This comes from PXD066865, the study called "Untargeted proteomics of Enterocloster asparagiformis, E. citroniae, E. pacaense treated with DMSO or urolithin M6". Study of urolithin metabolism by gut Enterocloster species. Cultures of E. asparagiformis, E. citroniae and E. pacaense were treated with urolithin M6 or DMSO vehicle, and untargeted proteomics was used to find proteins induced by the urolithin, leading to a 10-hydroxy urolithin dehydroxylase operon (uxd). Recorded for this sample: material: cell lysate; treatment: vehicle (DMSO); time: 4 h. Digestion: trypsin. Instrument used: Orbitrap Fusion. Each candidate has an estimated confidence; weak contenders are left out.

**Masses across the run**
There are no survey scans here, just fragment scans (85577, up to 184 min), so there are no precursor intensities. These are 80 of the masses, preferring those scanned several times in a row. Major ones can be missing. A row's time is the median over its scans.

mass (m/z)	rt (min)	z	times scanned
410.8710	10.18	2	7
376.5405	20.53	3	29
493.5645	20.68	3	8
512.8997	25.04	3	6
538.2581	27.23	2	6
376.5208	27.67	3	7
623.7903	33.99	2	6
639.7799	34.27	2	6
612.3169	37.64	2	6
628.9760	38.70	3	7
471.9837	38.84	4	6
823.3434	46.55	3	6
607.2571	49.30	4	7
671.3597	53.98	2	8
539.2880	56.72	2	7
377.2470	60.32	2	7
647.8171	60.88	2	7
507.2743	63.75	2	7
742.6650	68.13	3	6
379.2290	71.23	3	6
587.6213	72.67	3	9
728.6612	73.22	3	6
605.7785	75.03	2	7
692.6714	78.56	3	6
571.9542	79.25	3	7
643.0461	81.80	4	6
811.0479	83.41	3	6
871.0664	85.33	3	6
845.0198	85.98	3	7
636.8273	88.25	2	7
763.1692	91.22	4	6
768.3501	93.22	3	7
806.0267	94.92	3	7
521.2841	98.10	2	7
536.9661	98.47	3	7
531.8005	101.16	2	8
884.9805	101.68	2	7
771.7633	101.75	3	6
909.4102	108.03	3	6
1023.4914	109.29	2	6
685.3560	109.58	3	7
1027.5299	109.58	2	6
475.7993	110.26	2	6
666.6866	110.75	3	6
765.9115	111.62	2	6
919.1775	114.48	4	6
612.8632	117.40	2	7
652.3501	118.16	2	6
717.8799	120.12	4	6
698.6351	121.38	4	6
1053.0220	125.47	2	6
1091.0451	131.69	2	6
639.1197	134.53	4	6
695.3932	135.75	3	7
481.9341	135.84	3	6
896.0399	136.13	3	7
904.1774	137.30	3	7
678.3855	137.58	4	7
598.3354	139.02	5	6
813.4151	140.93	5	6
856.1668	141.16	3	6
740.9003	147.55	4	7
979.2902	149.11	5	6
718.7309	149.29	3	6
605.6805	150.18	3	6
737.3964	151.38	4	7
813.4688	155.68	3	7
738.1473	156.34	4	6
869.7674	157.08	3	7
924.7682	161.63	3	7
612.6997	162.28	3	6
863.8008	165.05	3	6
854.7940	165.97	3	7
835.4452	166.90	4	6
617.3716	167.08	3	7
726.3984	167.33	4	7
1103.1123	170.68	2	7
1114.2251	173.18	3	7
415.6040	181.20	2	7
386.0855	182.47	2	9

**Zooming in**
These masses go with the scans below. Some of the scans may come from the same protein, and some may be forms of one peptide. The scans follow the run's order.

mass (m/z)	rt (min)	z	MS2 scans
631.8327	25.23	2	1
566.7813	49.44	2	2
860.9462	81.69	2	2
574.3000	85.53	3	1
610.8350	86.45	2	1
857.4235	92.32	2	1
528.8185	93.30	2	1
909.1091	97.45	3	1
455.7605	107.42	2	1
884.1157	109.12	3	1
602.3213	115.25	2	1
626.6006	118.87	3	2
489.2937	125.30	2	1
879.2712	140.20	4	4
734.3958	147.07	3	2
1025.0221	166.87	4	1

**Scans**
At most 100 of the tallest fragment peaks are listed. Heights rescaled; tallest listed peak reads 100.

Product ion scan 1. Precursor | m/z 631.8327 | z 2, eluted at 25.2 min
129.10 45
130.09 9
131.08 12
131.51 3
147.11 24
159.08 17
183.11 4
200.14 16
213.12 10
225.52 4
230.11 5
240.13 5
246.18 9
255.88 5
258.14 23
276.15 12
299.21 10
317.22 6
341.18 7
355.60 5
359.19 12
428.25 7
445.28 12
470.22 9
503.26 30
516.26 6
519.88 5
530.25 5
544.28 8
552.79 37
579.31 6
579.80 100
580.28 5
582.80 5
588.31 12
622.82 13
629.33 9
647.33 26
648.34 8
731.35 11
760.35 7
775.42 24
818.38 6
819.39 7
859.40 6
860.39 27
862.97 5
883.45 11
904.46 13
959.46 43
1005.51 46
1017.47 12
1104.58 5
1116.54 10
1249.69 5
Sequence: SAVTEKSDQAVK 0.99
Protein: Uncharacterized protein (CLOSTASPAR_06225, C0DAC2, [Clostridium] asparagiforme)
Peaks accounted for:
y(1)-H2O+	129.10
y(1)-NH3+	130.09
a(2)+	131.08
y(1)+	147.11
b(2)+	159.08
b(3)-H2O+	240.13
y(2)+	246.18
b(3)+	258.14
y(3)-H2O+	299.21
y(3)+	317.22
b(4)-H2O+	341.18
b(4)+	359.19
y(4)-NH3+	428.25
y(4)+	445.28
b(5)-H2O+	470.22
y(9)++	503.26
y(10)-NH3++	544.28
y(10)++	552.79
y(11)-H2O++	579.31
y(11)-NH3++	579.80
y(11)++	588.31
precursor-H2O++	622.82
y(6)-H2O+	629.33
y(6)+	647.33
y(7)+	775.42
b(8)+	818.38
y(8)+	904.46
y(9)+	1005.51
b(10)+	1017.47
y(10)+	1104.58
b(11)+	1116.54

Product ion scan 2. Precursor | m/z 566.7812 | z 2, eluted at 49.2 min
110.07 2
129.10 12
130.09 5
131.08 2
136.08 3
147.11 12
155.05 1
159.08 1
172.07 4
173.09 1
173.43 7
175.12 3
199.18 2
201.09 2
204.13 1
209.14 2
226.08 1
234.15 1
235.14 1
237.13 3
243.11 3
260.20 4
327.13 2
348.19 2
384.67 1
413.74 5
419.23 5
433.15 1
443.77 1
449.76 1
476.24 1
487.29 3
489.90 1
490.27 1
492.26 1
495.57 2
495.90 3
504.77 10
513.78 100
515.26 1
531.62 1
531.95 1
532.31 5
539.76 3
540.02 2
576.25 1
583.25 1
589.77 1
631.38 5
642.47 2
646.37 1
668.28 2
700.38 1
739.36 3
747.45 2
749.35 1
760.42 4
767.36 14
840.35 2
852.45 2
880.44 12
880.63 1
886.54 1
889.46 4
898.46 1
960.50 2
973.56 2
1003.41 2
Sequence: GNAEEVIANSK selected as M+1 0.90
Protein: Selenium-dependent molybdenum hydroxylase 1 (CLOSTASPAR_03232, C0D1U3, [Clostridium] asparagiforme)
Peaks accounted for:
y(1)-H2O+	129.10
y(1)-NH3+	130.09
y(1)+	147.11
b(2)-NH3+	155.05
b(2)+	172.07
b(3)-NH3+	226.08
y(2)+	234.15
b(3)+	243.11
y(3)+	348.19
y(4)+	419.23
y(5)+	532.31
y(6)+	631.38
y(7)+	760.42
b(8)-NH3+	767.36
y(8)+	889.46
y(9)+	960.50

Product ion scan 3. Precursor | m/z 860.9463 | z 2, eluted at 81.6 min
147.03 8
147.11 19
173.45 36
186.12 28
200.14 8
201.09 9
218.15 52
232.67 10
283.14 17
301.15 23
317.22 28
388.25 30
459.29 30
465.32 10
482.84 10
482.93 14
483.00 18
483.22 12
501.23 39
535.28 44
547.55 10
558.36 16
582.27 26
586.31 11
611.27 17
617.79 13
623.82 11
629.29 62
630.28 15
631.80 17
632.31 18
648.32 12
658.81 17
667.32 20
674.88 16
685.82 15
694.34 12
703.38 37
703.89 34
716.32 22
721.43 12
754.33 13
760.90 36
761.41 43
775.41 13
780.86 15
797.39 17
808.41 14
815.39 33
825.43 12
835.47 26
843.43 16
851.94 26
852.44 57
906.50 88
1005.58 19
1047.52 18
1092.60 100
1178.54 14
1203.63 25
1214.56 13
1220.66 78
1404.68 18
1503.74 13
Sequence: AEDGKQSVANYVAAVAK 0.99
Protein: Elongation factor Ts (tsf, C0D9G5, [Clostridium] asparagiforme)
Peaks accounted for:
y(1)+	147.11
int(GK)	186.12
y(2)-H2O+	200.14
b(2)+	201.09
y(2)+	218.15
y(3)+	317.22
y(4)+	388.25
y(5)+	459.29
b(5)-H2O+	483.22
b(5)+	501.23
y(6)+	558.36
b(11)++	582.27
b(6)-H2O+	611.27
b(6)+	629.29
b(12)++	631.80
b(12)++ 13C	632.31
b(13)-NH3++	658.81
b(13)++	667.32
y(13)++	674.88
b(14)-NH3++	694.34
y(14)++	703.38
b(7)+	716.32
y(7)+	721.43
y(15)++	760.90
y(15)++ 13C	761.41
b(8)-H2O+	797.39
b(8)+	815.39
y(16)++	825.43
y(8)+	835.47
precursor-H2O++	851.94
precursor-NH3++	852.44
y(9)+	906.50
y(10)+	1005.58
y(11)+	1092.60
y(12)-NH3+	1203.63
y(12)+	1220.66
b(14)+	1404.68
b(15)+	1503.74

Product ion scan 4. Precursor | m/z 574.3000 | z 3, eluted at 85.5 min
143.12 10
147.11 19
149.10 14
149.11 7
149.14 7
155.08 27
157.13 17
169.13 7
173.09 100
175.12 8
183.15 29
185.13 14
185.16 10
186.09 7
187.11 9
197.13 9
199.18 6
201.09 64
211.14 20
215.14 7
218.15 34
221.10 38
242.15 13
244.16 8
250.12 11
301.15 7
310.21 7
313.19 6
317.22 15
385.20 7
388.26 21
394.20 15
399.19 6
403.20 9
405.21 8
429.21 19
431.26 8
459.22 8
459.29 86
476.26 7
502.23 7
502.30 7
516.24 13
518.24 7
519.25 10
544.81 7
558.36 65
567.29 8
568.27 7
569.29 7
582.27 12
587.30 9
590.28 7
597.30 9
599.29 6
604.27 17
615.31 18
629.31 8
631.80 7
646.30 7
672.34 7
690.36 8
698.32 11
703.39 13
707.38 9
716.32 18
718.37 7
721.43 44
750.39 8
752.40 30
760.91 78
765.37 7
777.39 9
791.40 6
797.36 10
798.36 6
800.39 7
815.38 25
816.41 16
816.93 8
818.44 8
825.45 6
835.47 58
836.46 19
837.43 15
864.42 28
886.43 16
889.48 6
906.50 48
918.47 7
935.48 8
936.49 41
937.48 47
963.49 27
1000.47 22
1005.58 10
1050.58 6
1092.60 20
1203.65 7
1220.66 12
Same neutral mass as scan 3, in a different charge state, but 4 min later. The peaks in common include that scan's y(7)+, y(8)+, y(9)+, y(10)+, y(11)+, y(12)+, y(14)++ and y(15)++.
Sequence: AEDGKQSVANYVAAVAK 0.99
Protein: Elongation factor Ts (tsf, C0D9G5, [Clostridium] asparagiforme)
Peaks accounted for:
y(1)+	147.11
a(2)+	173.09
int(AN)	186.09
int(SV)	187.11
b(2)+	201.09
y(2)+	218.15
int(VAA)	242.15
int(DGK)	301.15
int(AAVA)	313.19
y(3)+	317.22
y(4)+	388.26
b(8)-H2O++	399.19
int(YVAA)	405.21
int(DGKQ)	429.21
y(5)+	459.29
y(6)+	558.36
b(11)++	582.27
b(12)++	631.80
y(14)++	703.39
b(7)+	716.32
y(7)+	721.43
y(15)-NH3++	752.40
y(15)++	760.91
b(8)-NH3+	798.36
b(8)+	815.38
y(8)-NH3+	818.44
y(8)+	835.47
b(9)+	886.43
y(9)-NH3+	889.48
y(9)+	906.50
b(10)+	1000.47
y(10)+	1005.58
y(11)+	1092.60
y(12)-NH3+	1203.65
y(12)+	1220.66

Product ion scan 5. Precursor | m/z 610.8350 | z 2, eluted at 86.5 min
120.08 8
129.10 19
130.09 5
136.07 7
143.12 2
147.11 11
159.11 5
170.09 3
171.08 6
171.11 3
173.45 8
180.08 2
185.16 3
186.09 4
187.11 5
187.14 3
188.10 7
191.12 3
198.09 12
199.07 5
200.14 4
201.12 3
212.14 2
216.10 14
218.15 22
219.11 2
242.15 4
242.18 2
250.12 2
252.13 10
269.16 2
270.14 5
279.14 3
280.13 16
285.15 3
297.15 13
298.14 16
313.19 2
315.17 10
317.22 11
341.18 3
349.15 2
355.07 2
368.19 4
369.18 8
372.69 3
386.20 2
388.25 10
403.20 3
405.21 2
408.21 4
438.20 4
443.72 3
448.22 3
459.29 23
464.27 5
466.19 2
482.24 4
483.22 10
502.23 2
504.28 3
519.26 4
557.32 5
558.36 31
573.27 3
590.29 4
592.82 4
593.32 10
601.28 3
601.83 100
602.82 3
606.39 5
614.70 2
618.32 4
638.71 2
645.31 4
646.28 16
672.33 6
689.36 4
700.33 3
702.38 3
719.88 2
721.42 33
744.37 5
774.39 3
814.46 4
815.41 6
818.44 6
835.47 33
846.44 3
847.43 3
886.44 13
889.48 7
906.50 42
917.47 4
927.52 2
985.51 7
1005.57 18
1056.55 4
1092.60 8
Against scan 3, this peptide measures about 500.22 Da lighter. Recurring here: scan 3's y(4)+, y(5)+, y(6)+, y(7)+, y(8)+, y(9)+, y(10)+ and y(11)+. Moved by the same mass: scan 3's b(7)+ to 216.10 (b(2)+ here), b(8)+ to 315.17 (b(3)+ here).
Sequence: QSVANYVAAVAK 0.99
Protein: Elongation factor Ts (tsf, C0D9G5, [Clostridium] asparagiforme)
Peaks accounted for:
y(1)-H2O+	129.10
y(1)-NH3+	130.09
imm. Y	136.07
int(VA-CO)	143.12
y(1)+	147.11
int(SV-CO)	159.11
int(VA)	171.11
int(AN)	186.09
int(SV)	187.11
a(2)+	188.10
b(2)-H2O+	198.09
b(2)-NH3+	199.07
y(2)-H2O+	200.14
y(2)-NH3+	201.12
b(2)+	216.10
y(2)+	218.15
int(VAA)	242.15
int(VAN)	285.15
b(3)-H2O+	297.15
b(3)-NH3+	298.14
int(AAVA)	313.19
b(3)+	315.17
y(3)+	317.22
int(ANY)	349.15
b(4)-H2O+	368.19
b(4)-NH3+	369.18
b(4)+	386.20
y(4)+	388.25
int(YVAA)	405.21
int(VANY)	448.22
y(5)+	459.29
b(5)-H2O+	482.24
b(5)-NH3+	483.22
y(6)+	558.36
precursor-H2O++	601.83
b(6)-NH3+	646.28
y(7)+	721.42
b(7)-H2O+	744.37
b(8)-H2O+	815.41
y(8)-NH3+	818.44
y(8)+	835.47
b(9)-H2O+	886.44
y(9)-NH3+	889.48
y(9)+	906.50
b(10)-H2O+	985.51
y(10)+	1005.57
b(11)-H2O+	1056.55
y(11)+	1092.60

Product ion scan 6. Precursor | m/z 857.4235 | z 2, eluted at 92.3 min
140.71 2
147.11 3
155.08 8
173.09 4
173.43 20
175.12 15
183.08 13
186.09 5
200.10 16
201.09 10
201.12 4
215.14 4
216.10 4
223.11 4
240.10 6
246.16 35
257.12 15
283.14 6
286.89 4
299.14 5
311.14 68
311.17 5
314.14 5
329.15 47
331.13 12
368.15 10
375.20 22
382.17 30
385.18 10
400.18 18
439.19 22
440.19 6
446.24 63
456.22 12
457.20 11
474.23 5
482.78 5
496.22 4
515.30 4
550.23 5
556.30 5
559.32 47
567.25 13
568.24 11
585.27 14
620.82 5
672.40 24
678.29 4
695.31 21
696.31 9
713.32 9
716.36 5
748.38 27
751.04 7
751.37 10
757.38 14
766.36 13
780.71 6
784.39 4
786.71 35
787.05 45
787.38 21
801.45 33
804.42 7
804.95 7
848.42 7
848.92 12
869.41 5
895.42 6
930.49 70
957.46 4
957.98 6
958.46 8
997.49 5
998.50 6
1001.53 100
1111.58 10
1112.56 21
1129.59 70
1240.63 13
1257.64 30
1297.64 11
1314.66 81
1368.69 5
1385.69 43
Sequence: EAQAGQQAEEIIAEAR 0.99
Protein: Uncharacterized protein (CLOSTASPAR_06225, C0DAC2, [Clostridium] asparagiforme)
Peaks accounted for:
a(2)+	173.09
y(1)+	175.12
b(2)-H2O+	183.08
int(GQ)	186.09
int(AQ)	200.10
b(2)+	201.09
y(2)+	246.16
int(QQ)	257.12
b(3)-H2O+	311.14
int(GQQ)	314.14
b(3)+	329.15
y(3)+	375.20
b(4)-H2O+	382.17
int(QAGQ)	385.18
b(4)+	400.18
b(5)-H2O+	439.19
y(4)+	446.24
b(5)+	457.20
y(5)+	559.32
b(6)-H2O+	567.25
b(6)-NH3+	568.24
b(6)+	585.27
y(6)+	672.40
b(7)-H2O+	695.31
b(7)+	713.32
y(14)-H2O++	748.38
y(14)++	757.38
b(8)-H2O+	766.36
y(15)-NH3++	784.39
y(7)+	801.45
precursor-H2O++	848.42
precursor-H2O++ 13C	848.92
y(8)+	930.49
y(9)+	1001.53
y(10)-H2O+	1111.58
y(10)-NH3+	1112.56
y(10)+	1129.59
y(11)+	1257.64
y(12)-NH3+	1297.64
y(12)+	1314.66
y(13)-NH3+	1368.69
y(13)+	1385.69

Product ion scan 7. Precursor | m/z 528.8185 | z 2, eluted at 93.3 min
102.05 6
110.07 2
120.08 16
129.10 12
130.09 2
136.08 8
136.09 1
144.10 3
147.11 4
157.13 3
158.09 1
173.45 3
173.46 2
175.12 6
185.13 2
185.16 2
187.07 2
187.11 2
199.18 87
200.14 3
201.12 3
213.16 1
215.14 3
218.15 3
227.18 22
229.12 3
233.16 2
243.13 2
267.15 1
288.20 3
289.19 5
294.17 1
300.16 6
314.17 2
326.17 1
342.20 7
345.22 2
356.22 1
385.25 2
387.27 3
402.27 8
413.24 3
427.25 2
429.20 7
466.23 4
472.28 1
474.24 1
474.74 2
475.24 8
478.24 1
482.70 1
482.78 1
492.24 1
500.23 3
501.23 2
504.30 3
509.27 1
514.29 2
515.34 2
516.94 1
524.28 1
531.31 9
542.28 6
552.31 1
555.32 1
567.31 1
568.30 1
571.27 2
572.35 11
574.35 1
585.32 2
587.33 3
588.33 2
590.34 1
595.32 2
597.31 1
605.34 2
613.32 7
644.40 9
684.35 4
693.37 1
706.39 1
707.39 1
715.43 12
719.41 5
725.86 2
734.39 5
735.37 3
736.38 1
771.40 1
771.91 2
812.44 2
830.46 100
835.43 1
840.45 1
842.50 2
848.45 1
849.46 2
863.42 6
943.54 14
Sequence: IIDAIELAAK 0.99
Protein: Selenium-dependent molybdenum hydroxylase 1 (CLOSTASPAR_03232, C0D1U3, [Clostridium] asparagiforme)
Peaks accounted for:
imm. E	102.05
y(1)-H2O+	129.10
y(1)-NH3+	130.09
y(1)+	147.11
int(AI-CO)	157.13
int(AI)	185.13
int(DA)	187.07
a(2)+	199.18
y(2)-H2O+	200.14
y(2)-NH3+	201.12
int(IE-CO)	215.14
y(2)+	218.15
b(2)+	227.18
int(ID)	229.12
int(IE)	243.13
y(3)+	289.19
int(IDA)	300.16
int(AIE)	314.17
b(3)+	342.20
int(IEL)	356.22
y(4)+	402.27
b(4)+	413.24
int(AIEL)	427.25
int(DAIE)	429.20
y(9)++	472.28
y(5)-NH3+	514.29
y(5)+	531.31
y(6)+	644.40
y(7)+	715.43
y(8)+	830.46
y(9)+	943.54

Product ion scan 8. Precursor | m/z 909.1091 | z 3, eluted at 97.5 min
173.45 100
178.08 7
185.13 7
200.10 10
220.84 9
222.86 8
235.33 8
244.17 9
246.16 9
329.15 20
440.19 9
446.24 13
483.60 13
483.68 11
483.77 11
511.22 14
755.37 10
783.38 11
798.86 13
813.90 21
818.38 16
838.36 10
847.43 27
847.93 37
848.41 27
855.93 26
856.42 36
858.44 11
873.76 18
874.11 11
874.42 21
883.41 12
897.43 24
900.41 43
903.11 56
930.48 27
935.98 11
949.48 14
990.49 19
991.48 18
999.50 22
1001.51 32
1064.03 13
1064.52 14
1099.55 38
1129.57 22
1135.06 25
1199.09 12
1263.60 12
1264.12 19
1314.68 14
Against scan 6, the neutral mass is about 1011.47 Da heavier. Recurring here: that scan's y(2)+, y(4)+, y(8)+, y(9)+, y(10)+ and y(12)+.
Sequence: QAEQAAEQREAQAGQQAEEIIAEAR 0.99
Protein: Uncharacterized protein (CLOSTASPAR_06225, C0DAC2, [Clostridium] asparagiforme)
Peaks accounted for:
b(2)+	200.10
y(2)+	246.16
b(3)+	329.15
y(4)+	446.24
b(5)-NH3+	511.22
b(15)++	798.86
b(8)-H2O+	838.36
y(16)-H2O++	848.41
precursor-H2O+++	903.11
y(8)+	930.48
y(18)-H2O++	990.49
y(18)++	999.50
y(9)+	1001.51
y(19)++	1064.03
y(20)++	1099.55
y(10)+	1129.57
y(21)++	1135.06
y(22)++	1199.09
y(23)++	1263.60
y(12)+	1314.68

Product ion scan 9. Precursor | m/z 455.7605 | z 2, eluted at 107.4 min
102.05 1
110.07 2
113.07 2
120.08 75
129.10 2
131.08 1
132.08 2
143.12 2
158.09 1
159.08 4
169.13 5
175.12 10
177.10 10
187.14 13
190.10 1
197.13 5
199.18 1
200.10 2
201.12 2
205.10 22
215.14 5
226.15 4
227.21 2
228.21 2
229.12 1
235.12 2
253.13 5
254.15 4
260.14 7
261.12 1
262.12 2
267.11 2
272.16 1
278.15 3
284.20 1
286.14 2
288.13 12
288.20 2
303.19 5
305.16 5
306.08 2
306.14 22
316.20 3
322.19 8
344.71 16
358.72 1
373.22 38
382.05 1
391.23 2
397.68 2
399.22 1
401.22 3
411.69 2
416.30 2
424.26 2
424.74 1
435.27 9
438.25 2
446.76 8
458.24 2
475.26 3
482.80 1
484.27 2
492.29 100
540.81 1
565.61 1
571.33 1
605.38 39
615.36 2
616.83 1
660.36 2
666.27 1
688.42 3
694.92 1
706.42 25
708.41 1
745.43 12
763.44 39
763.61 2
Sequence: FGTLGLFR 0.99
Protein: Selenium-dependent molybdenum hydroxylase 1 (CLOSTASPAR_03232, C0D1U3, [Clostridium] asparagiforme)
Peaks accounted for:
imm. F	120.08
int(GT-CO)	131.08
y(1)-NH3+	158.09
int(GT)	159.08
y(1)+	175.12
a(2)+	177.10
int(TL-CO)	187.14
int(TL-H2O)	197.13
b(2)+	205.10
int(TL)	215.14
int(GTL-H2O)	254.15
int(GTL)	272.16
a(3)+	278.15
int(LGL)	284.20
b(3)-H2O+	288.13
y(5)++	303.19
y(2)-NH3+	305.16
b(3)+	306.14
y(2)+	322.19
y(6)-H2O++	344.71
y(7)-H2O++	373.22
b(4)-H2O+	401.22
y(3)+	435.27
precursor-H2O++	446.76
b(5)-H2O+	458.24
y(4)-NH3+	475.26
y(4)+	492.29
y(5)+	605.38
y(6)-H2O+	688.42
y(6)+	706.42
y(7)-H2O+	745.43
y(7)+	763.44

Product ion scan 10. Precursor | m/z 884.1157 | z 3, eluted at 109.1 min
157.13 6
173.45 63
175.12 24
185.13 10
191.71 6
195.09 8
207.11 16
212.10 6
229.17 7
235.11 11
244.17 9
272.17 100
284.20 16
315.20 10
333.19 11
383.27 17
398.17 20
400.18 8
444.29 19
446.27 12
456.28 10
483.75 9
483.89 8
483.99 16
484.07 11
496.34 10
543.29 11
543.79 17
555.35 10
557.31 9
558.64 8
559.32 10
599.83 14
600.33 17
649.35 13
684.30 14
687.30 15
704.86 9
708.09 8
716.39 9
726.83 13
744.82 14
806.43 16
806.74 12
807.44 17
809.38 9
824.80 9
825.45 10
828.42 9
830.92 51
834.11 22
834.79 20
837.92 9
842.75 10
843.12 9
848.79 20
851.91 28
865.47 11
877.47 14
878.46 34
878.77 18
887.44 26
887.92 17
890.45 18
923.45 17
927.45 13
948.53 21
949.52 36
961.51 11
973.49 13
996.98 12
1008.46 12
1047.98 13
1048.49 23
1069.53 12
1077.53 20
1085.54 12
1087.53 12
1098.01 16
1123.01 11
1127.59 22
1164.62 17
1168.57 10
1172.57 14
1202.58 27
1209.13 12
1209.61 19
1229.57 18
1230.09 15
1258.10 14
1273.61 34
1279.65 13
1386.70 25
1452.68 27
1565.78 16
Sequence: SFYVGEQLRQEDIHAAFTNGVLR 0.90
Protein: Hsp20/alpha crystallin family protein (CLOSTASPAR_04116, C0D4C2, [Clostridium] asparagiforme)
Peaks accounted for:
y(1)+	175.12
a(2)+	207.11
b(2)+	235.11
b(3)+	398.17
y(4)+	444.29
y(10)++	543.29
y(11)++	599.83
y(11)++ 13C	600.33
b(12)++	726.83
b(14)++	851.91
b(15)++	887.44
y(9)+	948.53
b(22)-NH3++	1230.09
b(12)+	1452.68
b(13)+	1565.78

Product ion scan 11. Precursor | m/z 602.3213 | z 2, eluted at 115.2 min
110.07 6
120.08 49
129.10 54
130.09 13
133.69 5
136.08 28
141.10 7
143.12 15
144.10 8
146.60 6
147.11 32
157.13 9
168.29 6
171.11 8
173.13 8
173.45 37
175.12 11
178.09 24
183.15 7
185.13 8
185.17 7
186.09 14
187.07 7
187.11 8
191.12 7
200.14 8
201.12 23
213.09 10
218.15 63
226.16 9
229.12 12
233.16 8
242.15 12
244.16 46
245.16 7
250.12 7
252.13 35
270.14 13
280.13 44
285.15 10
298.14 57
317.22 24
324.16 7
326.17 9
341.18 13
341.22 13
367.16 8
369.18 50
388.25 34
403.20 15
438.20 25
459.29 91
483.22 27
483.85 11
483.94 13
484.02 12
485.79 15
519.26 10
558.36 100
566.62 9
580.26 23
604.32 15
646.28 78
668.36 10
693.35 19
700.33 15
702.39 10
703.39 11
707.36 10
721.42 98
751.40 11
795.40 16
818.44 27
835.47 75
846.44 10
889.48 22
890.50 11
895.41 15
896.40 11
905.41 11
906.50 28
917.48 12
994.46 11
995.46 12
Compared with scan 5, the neutral mass is about 17.03 Da lighter. The peaks in common include that scan's y(2)+, y(3)+, y(4)+, y(5)+, y(6)+, y(7)+, y(8)+ and y(9)+. Shifted by that mass: scan 5's b(3)+ to 298.14, b(4)+ to 369.18.
Sequence: (-17.03)-QSVANYVAAVAK 0.99
Protein: Elongation factor Ts (tsf, C0D9G5, [Clostridium] asparagiforme)
Peaks accounted for:
y(1)-H2O+	129.10
y(1)-NH3+	130.09
imm. Y	136.08
int(VA-CO)	143.12
y(1)+	147.11
int(VA)	171.11
int(AN)	186.09
int(SV)	187.11
y(2)-H2O+	200.14
y(2)-NH3+	201.12
y(2)+	218.15
int(VAA)	242.15
a(3)+	270.14
b(3)-H2O+	280.13
int(VAN)	285.15
b(3)+	298.14
y(3)+	317.22
int(VAAV)	341.22
b(4)+	369.18
y(4)+	388.25
y(5)+	459.29
b(5)+	483.22
y(6)+	558.36
b(6)+	646.28
y(7)+	721.42
y(8)-NH3+	818.44
y(8)+	835.47
y(9)-NH3+	889.48
y(9)+	906.50

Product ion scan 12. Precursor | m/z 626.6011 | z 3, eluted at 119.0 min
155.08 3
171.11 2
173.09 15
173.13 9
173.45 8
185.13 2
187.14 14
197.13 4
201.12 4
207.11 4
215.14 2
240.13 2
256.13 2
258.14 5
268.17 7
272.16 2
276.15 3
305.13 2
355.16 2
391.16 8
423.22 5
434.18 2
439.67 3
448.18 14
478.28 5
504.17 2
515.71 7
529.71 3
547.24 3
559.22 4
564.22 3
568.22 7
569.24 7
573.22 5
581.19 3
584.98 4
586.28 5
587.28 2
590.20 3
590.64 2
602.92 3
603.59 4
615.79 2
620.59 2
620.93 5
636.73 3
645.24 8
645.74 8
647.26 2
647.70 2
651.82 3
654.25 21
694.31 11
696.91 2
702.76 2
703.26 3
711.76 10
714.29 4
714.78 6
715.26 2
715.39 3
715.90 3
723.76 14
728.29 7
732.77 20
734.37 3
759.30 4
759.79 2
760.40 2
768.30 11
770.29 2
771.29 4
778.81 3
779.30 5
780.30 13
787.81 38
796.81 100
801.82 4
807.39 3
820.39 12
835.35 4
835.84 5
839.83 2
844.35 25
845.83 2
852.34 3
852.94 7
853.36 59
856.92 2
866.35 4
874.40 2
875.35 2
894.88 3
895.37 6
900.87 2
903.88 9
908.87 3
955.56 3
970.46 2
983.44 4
Sequence: not identified

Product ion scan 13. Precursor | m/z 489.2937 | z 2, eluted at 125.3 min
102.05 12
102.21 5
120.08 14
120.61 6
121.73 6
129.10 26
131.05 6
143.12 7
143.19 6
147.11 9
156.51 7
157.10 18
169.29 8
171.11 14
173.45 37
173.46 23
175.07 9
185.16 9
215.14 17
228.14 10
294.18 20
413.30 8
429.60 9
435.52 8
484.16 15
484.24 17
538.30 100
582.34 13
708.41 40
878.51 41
Sequence: VGLGIPFFK 0.95
Protein: histidine kinase (ABID13_003477, A0AA41K6V8, Enterocloster citroniae)
Peaks accounted for:
imm. F	120.08
a(2)+	129.10
int(GL-CO)	143.12
y(1)+	147.11
b(2)+	157.10
int(GL)	171.11
int(GLG)	228.14
y(2)+	294.18
y(4)+	538.30
y(6)+	708.41
y(8)+	878.51

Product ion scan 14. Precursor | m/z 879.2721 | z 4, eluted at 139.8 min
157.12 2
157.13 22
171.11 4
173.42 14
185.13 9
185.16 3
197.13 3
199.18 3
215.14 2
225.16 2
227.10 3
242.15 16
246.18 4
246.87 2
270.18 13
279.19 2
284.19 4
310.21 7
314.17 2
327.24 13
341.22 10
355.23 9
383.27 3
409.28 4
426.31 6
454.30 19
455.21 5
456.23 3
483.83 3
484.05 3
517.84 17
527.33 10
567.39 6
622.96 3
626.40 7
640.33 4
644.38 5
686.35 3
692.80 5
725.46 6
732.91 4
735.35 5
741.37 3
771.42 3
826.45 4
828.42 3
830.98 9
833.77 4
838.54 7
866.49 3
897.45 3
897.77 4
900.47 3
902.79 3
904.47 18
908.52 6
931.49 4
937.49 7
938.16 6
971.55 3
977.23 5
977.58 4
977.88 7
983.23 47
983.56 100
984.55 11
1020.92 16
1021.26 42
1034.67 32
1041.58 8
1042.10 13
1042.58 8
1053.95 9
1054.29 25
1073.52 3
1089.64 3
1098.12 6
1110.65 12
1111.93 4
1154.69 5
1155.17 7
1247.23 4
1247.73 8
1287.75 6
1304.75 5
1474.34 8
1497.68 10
Sequence: no peptide assigned

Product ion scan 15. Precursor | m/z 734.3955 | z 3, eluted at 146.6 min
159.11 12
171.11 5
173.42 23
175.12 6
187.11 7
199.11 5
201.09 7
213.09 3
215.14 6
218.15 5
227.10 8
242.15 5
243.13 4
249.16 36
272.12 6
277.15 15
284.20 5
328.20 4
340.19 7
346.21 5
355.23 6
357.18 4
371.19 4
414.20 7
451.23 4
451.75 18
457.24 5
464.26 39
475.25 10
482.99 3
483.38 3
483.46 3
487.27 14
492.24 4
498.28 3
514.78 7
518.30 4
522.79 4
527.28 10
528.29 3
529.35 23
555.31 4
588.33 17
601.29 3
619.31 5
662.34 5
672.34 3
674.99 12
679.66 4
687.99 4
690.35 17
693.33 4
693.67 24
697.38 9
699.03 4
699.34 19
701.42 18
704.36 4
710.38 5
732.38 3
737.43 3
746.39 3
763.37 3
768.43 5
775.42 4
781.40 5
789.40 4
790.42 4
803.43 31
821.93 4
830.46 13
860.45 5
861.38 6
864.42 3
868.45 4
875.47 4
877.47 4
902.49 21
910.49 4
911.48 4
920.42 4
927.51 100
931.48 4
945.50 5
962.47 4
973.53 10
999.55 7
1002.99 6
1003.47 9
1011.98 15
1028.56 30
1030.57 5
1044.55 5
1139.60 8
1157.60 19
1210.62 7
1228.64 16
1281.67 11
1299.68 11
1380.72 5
Sequence: YLGDAVAIVAAETPEILEQAK 0.99
Protein: Selenium-dependent molybdenum hydroxylase 1 (CLOSTASPAR_03232, C0D1U3, [Clostridium] asparagiforme)
Peaks accounted for:
int(LG)	171.11
int(TP)	199.11
int(AE)	201.09
int(EI-CO)	215.14
y(2)+	218.15
int(PE)	227.10
int(AVA)	242.15
int(EI)	243.13
a(2)+	249.16
int(AAE)	272.12
b(2)+	277.15
int(VAI)	284.20
int(PEI)	340.19
y(3)+	346.21
int(AVAI)	355.23
int(LGDA)	357.18
int(LEQ)	371.19
y(4)-H2O+	457.24
y(8)++	464.26
y(4)+	475.25
y(9)++	514.78
y(5)+	588.33
b(6)+	619.31
b(7)-H2O+	672.34
b(7)+	690.35
y(6)+	701.42
b(8)+	803.43
y(7)+	830.46
b(9)+	902.49
y(8)+	927.51
b(10)+	973.53
y(9)+	1028.56
y(10)-H2O+	1139.60
y(10)+	1157.60
y(11)-H2O+	1210.62
y(11)+	1228.64
y(12)-H2O+	1281.67
y(12)+	1299.68

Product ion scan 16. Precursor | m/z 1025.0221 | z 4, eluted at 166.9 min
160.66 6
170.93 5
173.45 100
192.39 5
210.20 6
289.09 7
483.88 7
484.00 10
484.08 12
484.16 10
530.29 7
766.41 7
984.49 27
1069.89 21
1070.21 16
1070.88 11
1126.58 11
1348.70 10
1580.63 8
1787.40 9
Sequence: no reliable match

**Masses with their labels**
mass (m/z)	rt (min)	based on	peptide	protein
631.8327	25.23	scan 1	SAVTEKSDQAVK	Uncharacterized protein (C0DAC2)
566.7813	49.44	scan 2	GNAEEVIANSK selected as M+1	Selenium-dependent molybdenum hydroxylase 1 (C0D1U3)
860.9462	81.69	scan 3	AEDGKQSVANYVAAVAK	tsf
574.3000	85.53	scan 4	AEDGKQSVANYVAAVAK	tsf
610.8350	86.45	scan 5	QSVANYVAAVAK	tsf
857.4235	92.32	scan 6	EAQAGQQAEEIIAEAR	Uncharacterized protein (C0DAC2)
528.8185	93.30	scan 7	IIDAIELAAK	Selenium-dependent molybdenum hydroxylase 1 (C0D1U3)
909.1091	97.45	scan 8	QAEQAAEQREAQAGQQAEEIIAEAR	Uncharacterized protein (C0DAC2)
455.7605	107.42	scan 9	FGTLGLFR	Selenium-dependent molybdenum hydroxylase 1 (C0D1U3)
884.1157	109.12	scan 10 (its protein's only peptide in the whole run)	SFYVGEQLRQEDIHAAFTNGVLR	Hsp20/alpha crystallin family protein (C0D4C2) (rests on one peptide)
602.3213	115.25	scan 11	(-17.03)-QSVANYVAAVAK	tsf
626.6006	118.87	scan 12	unknown	-
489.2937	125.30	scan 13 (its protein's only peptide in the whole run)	VGLGIPFFK	histidine kinase (A0AA41K6V8) (rests on one peptide)
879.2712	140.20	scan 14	unknown	-
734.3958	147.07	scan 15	YLGDAVAIVAAETPEILEQAK	Selenium-dependent molybdenum hydroxylase 1 (C0D1U3)
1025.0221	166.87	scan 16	unknown	-

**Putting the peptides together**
- Scans 1, 6 and 8: 3 peptides of Uncharacterized protein (CLOSTASPAR_06225, C0DAC2, [Clostridium] asparagiforme). These scans cover residues 13-37 and 86-97 of its 104 residues.
- Scans 2, 7, 9 and 15: 4 peptides of Selenium-dependent molybdenum hydroxylase 1 (CLOSTASPAR_03232, C0D1U3, [Clostridium] asparagiforme). These scans cover residues 134-143, 254-274, 316-326 and 819-826 of its 891 residues.
- Scans 3, 4, 5 and 11: 2 peptides of Elongation factor Ts (tsf, C0D9G5, [Clostridium] asparagiforme). These scans cover residues 258-274 of its 311 residues.